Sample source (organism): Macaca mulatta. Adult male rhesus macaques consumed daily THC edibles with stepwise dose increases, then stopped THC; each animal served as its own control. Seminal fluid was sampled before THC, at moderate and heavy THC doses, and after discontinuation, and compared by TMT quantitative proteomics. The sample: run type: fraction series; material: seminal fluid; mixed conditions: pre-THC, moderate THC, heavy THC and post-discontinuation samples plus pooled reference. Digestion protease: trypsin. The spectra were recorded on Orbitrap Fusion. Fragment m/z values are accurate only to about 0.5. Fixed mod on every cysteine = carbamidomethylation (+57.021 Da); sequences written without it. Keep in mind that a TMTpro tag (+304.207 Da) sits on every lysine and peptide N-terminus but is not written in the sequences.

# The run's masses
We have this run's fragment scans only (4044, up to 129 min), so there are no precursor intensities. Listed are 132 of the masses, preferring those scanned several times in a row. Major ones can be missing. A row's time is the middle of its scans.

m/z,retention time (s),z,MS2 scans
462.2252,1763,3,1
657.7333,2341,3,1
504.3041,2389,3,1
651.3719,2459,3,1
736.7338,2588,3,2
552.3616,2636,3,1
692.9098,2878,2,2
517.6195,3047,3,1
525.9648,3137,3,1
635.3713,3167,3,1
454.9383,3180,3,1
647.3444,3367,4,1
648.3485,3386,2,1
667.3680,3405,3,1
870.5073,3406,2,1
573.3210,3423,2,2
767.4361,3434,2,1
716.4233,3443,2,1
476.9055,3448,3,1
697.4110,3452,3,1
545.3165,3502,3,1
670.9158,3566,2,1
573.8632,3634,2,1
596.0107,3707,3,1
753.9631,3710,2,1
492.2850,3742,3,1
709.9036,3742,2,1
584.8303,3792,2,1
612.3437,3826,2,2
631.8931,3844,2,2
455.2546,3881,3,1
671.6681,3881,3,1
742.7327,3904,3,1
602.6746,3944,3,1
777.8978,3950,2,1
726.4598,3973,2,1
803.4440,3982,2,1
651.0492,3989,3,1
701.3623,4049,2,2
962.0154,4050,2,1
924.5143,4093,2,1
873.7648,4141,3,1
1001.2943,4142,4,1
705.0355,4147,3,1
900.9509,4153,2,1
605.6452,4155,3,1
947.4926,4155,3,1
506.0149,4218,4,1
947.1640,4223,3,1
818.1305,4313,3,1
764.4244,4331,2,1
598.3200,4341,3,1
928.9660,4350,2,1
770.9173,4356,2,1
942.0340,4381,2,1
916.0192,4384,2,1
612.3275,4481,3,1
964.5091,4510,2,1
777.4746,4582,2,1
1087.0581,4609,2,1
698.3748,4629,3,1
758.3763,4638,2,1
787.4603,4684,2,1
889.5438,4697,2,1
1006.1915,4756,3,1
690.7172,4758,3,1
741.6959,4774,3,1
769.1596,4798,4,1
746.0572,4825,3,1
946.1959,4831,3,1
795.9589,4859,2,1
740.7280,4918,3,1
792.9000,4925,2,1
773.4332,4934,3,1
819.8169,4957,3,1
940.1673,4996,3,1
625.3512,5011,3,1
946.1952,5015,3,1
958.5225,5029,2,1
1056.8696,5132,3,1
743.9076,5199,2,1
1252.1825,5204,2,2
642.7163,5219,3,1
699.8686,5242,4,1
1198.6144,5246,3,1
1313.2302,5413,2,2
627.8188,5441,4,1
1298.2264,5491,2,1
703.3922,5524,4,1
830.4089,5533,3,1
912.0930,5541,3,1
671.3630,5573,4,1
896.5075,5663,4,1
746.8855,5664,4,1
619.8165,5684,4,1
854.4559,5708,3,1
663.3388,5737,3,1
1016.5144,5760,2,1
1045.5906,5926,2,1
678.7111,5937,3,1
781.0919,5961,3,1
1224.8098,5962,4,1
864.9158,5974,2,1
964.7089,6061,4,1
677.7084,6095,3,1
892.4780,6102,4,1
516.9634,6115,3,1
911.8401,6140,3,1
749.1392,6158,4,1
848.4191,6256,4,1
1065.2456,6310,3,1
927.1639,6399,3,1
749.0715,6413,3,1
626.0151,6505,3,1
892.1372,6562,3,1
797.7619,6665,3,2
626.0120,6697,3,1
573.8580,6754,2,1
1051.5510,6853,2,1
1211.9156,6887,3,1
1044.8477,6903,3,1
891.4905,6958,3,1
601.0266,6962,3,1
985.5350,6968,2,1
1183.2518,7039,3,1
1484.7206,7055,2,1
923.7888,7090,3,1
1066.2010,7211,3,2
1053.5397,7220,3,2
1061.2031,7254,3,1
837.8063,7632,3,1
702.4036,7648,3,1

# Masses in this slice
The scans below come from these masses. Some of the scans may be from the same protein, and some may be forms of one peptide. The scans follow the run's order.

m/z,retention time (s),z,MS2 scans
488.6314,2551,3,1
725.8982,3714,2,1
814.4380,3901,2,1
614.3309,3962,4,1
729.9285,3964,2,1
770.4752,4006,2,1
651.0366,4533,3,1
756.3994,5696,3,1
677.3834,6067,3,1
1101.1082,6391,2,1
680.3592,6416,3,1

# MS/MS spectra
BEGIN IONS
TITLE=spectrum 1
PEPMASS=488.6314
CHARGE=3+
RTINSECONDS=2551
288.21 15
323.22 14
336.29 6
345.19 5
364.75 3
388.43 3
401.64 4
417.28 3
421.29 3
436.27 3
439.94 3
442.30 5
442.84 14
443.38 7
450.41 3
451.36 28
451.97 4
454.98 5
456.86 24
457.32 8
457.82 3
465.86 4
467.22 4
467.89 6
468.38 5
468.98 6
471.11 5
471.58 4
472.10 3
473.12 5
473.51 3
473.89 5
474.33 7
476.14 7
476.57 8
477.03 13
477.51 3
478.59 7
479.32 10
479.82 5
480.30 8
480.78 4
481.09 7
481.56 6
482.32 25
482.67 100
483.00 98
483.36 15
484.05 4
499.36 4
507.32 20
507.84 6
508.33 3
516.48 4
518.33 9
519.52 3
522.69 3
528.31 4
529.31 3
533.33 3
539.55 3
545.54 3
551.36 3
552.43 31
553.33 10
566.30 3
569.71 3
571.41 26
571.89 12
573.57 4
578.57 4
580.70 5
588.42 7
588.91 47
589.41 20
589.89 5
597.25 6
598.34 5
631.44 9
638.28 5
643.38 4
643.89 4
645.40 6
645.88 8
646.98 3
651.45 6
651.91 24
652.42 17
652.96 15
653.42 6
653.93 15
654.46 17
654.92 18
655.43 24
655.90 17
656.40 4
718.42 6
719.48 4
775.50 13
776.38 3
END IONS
Marked peaks:
mz,ion
482.67,prec-18^3+
552.43,y2
451.36,y1
456.86,b6^2+
507.32,b7^2+
775.50,b5
553.33,y2 isotope
631.44,b3
518.33,b2
718.42,b4
519.52,b2 isotope
776.38,b5 isotope
Match: NVLSGHTK
How sure: strong
Other contenders: nothing close

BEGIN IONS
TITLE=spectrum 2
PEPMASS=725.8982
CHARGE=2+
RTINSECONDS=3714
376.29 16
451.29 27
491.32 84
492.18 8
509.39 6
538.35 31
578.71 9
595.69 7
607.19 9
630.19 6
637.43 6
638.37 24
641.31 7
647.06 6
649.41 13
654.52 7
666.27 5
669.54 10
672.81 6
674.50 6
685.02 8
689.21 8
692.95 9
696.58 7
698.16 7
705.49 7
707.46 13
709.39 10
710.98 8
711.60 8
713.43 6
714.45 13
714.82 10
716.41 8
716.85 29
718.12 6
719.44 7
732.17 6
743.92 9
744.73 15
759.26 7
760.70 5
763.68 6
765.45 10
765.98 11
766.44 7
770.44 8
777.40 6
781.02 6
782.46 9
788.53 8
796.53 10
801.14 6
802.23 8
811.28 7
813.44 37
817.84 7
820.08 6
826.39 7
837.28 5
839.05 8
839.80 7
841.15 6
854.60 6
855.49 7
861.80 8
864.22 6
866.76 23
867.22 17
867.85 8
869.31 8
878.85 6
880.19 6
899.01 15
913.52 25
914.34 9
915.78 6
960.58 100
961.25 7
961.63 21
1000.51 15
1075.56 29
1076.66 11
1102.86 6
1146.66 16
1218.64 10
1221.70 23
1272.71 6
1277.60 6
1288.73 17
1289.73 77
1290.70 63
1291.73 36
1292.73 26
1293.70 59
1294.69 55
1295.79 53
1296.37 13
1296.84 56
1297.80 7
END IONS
Marked peaks:
mz,ion
960.58,y6
491.32,b2
813.44,y5
538.35,y2
1075.56,y7
716.85,prec-18^2+
451.29,y1
913.52,b6
638.37,b3
376.29,b1
1000.51,b7
707.46,b4-18
1076.66,y7 isotope
669.54,y3
709.39,y4-17
914.34,b6 isotope
782.46,b5
492.18,b2 isotope
Match: ADFSGMSK
How sure: very strong
Other contenders: nothing close

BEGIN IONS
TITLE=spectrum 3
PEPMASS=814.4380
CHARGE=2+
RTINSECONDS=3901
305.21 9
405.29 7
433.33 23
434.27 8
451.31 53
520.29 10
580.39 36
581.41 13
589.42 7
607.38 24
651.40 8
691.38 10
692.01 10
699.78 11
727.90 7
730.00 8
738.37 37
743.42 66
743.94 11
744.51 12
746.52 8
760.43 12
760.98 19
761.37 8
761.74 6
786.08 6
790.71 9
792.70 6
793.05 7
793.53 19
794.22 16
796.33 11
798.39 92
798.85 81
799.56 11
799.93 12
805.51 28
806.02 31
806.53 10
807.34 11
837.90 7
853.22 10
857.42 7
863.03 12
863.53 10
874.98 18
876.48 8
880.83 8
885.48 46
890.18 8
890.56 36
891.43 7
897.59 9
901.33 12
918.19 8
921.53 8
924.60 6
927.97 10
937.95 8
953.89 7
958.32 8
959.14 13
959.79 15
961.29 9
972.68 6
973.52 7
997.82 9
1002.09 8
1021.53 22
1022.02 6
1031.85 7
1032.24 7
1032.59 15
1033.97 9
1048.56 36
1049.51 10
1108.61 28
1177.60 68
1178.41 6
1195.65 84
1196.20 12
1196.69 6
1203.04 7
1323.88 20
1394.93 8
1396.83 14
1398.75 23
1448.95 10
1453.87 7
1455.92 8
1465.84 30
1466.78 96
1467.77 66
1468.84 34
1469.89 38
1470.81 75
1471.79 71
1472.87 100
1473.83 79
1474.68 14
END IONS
Marked peaks:
mz,ion
1195.65,y7
1177.60,b7
743.42,y3
451.31,y1
885.48,b5
738.37,b4
890.56,y4
580.39,y2
1048.56,b6
805.51,prec-18^2+
1108.61,y6
607.38,b3
433.33,b1
1021.53,y5
581.41,y2 isotope
520.29,b2
1049.51,b6 isotope
434.27,b1 isotope
405.29,a1
891.43,y4 isotope
857.42,a5
1178.41,b7 isotope
Match: QSSMFYEK
How sure: very strong
Other contenders: nothing close

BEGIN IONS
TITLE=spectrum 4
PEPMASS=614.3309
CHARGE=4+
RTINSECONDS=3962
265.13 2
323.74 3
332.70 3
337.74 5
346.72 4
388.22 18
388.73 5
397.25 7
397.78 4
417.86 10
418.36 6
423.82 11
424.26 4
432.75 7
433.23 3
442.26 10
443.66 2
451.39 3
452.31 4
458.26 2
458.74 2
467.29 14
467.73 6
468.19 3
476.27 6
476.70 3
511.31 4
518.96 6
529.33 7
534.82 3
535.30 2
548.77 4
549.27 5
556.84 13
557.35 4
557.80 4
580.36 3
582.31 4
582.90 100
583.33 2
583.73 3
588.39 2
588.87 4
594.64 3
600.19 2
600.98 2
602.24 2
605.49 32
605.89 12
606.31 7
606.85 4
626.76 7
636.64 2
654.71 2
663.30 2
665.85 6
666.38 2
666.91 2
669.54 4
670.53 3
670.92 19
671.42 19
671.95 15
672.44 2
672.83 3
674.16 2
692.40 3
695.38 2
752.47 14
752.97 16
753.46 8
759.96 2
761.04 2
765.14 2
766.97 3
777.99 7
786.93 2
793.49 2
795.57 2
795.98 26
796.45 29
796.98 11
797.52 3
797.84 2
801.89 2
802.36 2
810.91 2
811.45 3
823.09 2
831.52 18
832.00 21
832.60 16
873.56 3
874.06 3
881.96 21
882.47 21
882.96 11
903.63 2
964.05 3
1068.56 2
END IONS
Marked peaks:
mz,ion
795.98,y10^2+
881.96,y12^2+
670.92,y8^2+
831.52,y11^2+
752.47,y9^2+
556.84,y6^2+
442.26,b1
417.86,y4^2+
529.33,b2
692.40,b3
Match: HSYTASYDIYDLNKR
How sure: very strong
Other contenders: nothing close

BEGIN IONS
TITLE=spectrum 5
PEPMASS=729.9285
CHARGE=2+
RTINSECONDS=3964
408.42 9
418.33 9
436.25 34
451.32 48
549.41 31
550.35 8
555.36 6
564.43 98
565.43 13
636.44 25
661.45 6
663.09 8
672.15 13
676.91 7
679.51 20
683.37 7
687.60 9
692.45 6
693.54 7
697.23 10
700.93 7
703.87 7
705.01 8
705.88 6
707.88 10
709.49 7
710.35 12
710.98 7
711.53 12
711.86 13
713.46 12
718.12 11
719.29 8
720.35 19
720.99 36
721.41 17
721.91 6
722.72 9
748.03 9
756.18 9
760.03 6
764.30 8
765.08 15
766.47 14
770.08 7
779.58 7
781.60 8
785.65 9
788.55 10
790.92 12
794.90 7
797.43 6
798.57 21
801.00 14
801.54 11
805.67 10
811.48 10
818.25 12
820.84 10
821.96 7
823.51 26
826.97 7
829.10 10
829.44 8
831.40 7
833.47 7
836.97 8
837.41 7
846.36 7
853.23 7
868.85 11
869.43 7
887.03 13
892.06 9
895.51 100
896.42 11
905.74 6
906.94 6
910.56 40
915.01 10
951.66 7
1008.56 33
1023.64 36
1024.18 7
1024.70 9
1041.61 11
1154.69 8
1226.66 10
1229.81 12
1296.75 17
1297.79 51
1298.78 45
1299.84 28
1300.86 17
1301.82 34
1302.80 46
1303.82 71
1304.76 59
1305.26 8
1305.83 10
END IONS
Marked peaks:
mz,ion
895.51,b6
564.43,y2
451.32,y1
910.56,y6
720.99,prec-18^2+
1023.64,y7
436.25,b1
1008.56,b7
549.41,b2
823.51,y5
636.44,b3
679.51,y3
766.47,y4
565.43,y2 isotope
896.42,b6 isotope
550.35,b2 isotope
693.54,b4
661.45,y3-18
Match: MLSGSDIK
How sure: very strong
Other contenders: nothing close

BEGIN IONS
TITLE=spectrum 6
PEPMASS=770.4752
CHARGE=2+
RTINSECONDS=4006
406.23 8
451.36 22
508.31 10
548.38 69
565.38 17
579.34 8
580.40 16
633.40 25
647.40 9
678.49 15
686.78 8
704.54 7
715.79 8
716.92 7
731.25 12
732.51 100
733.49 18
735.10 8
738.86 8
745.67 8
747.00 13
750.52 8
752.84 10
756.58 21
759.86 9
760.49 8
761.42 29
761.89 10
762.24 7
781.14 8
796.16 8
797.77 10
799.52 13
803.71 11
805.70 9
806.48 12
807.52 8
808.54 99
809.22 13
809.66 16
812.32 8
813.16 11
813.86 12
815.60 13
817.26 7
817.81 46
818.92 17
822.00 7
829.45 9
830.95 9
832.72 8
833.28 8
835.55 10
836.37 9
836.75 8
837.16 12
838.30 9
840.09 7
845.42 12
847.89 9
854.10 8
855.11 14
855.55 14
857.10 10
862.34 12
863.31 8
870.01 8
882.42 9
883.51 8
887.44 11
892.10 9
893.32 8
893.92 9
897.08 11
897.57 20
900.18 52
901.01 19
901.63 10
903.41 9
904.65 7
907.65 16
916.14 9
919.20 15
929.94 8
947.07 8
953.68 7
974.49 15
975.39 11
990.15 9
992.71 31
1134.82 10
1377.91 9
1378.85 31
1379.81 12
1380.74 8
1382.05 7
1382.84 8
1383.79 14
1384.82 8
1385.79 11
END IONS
Marked peaks:
mz,ion
732.51,b4
808.54,y4
548.38,y2
992.71,b6
761.42,prec-18^2+
633.40,b3
451.36,y1
733.49,b4 isotope
907.65,y5
1134.82,y7
406.23,b1
704.54,a4
Match: TVQVPYPK
How sure: very strong
Other contenders: nothing close

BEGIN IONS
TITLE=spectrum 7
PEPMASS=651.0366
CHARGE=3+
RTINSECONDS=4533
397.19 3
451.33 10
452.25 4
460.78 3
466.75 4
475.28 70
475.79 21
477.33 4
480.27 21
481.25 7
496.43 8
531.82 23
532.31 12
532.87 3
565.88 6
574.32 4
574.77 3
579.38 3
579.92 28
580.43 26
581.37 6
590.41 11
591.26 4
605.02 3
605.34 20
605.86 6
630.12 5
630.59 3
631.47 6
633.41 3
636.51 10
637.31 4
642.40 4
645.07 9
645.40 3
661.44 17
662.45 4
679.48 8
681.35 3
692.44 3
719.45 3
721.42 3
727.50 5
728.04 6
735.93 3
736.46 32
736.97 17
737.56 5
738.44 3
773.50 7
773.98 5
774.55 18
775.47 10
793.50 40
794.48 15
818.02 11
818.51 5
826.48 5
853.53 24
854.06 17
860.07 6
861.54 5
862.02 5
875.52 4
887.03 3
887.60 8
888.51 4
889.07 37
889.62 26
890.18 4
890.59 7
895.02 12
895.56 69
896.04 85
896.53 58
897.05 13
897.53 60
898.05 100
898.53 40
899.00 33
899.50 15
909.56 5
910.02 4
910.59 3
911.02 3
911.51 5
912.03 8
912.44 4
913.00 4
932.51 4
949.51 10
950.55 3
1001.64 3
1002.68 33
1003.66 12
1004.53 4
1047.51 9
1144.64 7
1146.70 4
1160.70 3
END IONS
Marked peaks:
mz,ion
475.28,y8^2+
793.50,y7
889.07,b14^2+
1002.68,b7
736.46,b11^2+
579.92,b8^2+
853.53,b13^2+
480.27,y4
774.55,b5
661.44,b4
794.48,y7 isotope
1003.66,b7 isotope
590.41,b3
818.02,b12^2+
775.47,b5 isotope
949.51,y8
1047.51,y9-17
645.07,prec-18^3+
887.60,b6
773.50,y14^2+
481.25,y4 isotope
888.51,b6 isotope
477.33,b2
662.45,b4 isotope
681.35,y12^2+
397.19,y7^2+
950.55,y8 isotope
Match: TALALLDRPSEYAAR
How sure: very strong
Other contenders: nothing close

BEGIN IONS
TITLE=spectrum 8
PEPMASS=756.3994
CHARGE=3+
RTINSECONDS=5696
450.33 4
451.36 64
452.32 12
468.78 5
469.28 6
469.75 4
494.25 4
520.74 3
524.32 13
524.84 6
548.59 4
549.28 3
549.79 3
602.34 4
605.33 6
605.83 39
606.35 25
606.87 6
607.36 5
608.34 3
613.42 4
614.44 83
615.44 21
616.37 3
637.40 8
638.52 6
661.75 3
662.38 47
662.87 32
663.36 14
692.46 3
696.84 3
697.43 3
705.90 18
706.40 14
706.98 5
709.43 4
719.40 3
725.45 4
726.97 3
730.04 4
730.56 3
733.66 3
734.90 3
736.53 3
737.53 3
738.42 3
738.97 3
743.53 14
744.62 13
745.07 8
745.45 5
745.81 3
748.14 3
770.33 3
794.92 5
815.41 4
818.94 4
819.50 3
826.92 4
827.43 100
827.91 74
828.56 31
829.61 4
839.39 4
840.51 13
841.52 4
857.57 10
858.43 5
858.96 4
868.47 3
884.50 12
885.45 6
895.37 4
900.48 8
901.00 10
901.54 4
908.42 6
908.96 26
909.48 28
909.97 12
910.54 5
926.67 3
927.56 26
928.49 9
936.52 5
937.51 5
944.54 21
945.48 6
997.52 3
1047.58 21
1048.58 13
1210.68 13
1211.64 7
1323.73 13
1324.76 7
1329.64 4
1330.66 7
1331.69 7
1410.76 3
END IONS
Marked peaks:
mz,ion
827.43,b11^2+
614.44,y2
451.36,y1
662.38,b8^2+
605.83,b7^2+
908.96,b12^2+
927.56,y5-17
1047.58,b6
944.54,y5
615.44,y2 isotope
705.90,b9^2+
743.53,y3
1048.58,b6 isotope
1210.68,b7
524.32,b6^2+
840.51,y4-17
1323.73,b8
884.50,b5
452.32,y1 isotope
857.57,y4
928.49,y5-17 isotope
1324.76,b8 isotope
1211.64,b7 isotope
945.48,y5 isotope
885.45,b5 isotope
858.43,y4 isotope
725.45,y3-18
841.52,y4-17 isotope
1410.76,b9
692.46,y8^2+
Match: TSDYLYYISNEYK
How sure: very strong
Other contenders: nothing close

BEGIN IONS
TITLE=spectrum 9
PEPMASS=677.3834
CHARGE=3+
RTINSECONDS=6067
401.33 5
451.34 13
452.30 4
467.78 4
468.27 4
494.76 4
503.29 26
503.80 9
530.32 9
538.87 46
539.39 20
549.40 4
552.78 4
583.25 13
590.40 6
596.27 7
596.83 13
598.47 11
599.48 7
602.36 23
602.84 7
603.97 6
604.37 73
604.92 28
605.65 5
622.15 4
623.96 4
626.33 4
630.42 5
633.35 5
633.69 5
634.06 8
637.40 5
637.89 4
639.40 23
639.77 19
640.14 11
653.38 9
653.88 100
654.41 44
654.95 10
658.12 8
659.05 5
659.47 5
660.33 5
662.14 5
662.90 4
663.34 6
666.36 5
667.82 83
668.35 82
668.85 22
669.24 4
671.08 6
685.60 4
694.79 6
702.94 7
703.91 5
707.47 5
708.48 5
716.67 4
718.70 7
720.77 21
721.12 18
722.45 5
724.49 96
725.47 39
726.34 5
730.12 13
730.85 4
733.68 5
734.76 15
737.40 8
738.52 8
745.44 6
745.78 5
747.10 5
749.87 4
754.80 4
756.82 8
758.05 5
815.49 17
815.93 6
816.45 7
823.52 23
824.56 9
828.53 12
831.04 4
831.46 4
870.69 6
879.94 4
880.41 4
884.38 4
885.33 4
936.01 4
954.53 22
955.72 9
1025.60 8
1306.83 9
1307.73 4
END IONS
Marked peaks:
mz,ion
653.88,b10^2+
724.49,y6
604.37,b9^2+
538.87,b8^2+
725.47,y6 isotope
823.52,y7
954.53,y8
815.49,b13^2+
596.83,y11-18^2+
824.56,y7 isotope
1306.83,b10
955.72,y8 isotope
1025.60,y9
401.33,y3
1307.73,b10 isotope
Match: TSDVLNAAMVPLIEPR
How sure: strong
Other contenders: nothing close

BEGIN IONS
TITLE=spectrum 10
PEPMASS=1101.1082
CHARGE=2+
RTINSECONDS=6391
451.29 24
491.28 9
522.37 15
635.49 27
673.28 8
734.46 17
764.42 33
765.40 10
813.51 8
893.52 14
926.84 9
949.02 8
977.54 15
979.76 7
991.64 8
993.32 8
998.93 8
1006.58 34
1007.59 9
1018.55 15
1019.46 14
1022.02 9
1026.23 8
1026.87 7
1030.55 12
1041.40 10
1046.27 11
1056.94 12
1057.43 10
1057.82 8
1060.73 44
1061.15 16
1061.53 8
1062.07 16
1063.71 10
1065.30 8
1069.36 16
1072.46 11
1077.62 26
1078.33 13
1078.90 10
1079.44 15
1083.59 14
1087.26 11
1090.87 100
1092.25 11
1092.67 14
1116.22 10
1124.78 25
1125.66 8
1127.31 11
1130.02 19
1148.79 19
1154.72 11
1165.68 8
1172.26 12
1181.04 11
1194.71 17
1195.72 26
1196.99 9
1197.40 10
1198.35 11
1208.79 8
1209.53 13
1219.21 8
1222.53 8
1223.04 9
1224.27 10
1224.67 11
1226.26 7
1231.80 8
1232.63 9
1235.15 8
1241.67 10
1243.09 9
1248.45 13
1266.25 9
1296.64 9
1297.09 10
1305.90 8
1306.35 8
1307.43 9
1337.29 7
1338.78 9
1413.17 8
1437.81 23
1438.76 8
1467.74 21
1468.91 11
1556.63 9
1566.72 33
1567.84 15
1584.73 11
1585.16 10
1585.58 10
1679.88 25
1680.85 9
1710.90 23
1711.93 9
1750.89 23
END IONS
Marked peaks:
mz,ion
1006.58,b6
764.42,b4
1566.72,b11
635.49,y3
1077.62,b7
1195.72,y8
1679.88,b12
1124.78,y7
451.29,y1
1750.89,b13
1710.90,y13
1437.81,y10
1467.74,b10
734.46,y4
977.54,y6
522.37,y2
1567.84,b11 isotope
893.52,b5
1224.67,b8
1092.25,prec-18^2+
1468.91,b10 isotope
765.40,b4 isotope
1680.85,b12 isotope
1007.59,b6 isotope
491.28,b1
1338.78,b9
1711.93,y13 isotope
1438.76,y10 isotope
1125.66,y7 isotope
Match: WGTDELAFNEVLAK
How sure: very strong
Other contenders: nothing close

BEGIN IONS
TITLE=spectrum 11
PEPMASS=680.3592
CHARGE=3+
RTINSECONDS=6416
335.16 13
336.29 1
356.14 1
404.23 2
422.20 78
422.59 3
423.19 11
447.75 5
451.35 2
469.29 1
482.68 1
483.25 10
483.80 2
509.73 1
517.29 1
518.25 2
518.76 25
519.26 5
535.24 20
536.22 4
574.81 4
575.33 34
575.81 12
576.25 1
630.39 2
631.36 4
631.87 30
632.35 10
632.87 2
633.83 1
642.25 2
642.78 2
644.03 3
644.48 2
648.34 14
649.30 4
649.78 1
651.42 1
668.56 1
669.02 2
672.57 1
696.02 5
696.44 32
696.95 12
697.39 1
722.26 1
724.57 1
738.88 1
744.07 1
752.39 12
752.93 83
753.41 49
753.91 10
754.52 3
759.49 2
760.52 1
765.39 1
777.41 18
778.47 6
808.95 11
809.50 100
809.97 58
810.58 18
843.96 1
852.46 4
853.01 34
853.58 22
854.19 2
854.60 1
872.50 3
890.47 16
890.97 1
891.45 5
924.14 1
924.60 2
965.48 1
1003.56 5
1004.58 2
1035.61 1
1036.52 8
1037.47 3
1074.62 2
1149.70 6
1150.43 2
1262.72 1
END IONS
Marked peaks:
mz,ion
809.50,b13^2+
752.93,b12^2+
422.20,y3
853.01,b14^2+
575.33,b9^2+
696.44,b11^2+
631.87,b10^2+
518.76,b8^2+
535.24,y4
777.41,y6
890.47,y7
648.34,y5
335.16,y2
483.25,b7^2+
1036.52,b8
778.47,y6 isotope
1149.70,b9
1003.56,y8
536.22,y4 isotope
649.30,y5 isotope
631.36,y5-17
1037.47,b8 isotope
872.50,y7-18
518.25,y4-17
404.23,y3-18
630.39,y5-18
1074.62,y9
1004.58,y8 isotope
Match: GMGTNEAAIIEILSCR
How sure: very strong
Other contenders: nothing close

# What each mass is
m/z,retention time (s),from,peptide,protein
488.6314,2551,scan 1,NVLSGHTK,GLB1L3
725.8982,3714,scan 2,ADFSGMSK,SERPINB6
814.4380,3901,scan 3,QSSMFYEK,TMPRSS2
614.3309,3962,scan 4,HSYTASYDIYDLNKR,DPP4
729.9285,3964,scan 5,MLSGSDIK,GLB1L3
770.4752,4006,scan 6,TVQVPYPK,DPP4
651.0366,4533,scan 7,TALALLDRPSEYAAR,ANXA13
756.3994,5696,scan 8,TSDYLYYISNEYK,DPP4
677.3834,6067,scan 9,TSDVLNAAMVPLIEPR,TMPRSS2
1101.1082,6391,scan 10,WGTDELAFNEVLAK,ANXA13
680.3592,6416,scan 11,GMGTNEAAIIEILSCR,ANXA13

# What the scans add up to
- Scans 1 and 5: 2 peptides of Beta-galactosidase (GLB1L3, I0FGL5). These scans cover residues 262-269 and 639-646 of its 653 residues.
- Scans 3 and 9: 2 peptides of Transmembrane protease serine 2 (TMPRSS2, A0A5F7ZUD4). These scans cover residues 350-357 and 426-441 of its 529 residues.
- Scans 4, 6 and 8: 3 peptides of Dipeptidyl peptidase 4 (DPP4, F6VRB0). These scans cover residues 126-140, 251-258 and 411-423 of its 766 residues.
- Scans 7, 10 and 11: 3 peptides of Annexin (ANXA13, A0A5F7ZE55). These scans cover residues 70-85, 120-134 and 227-240 of its 357 residues.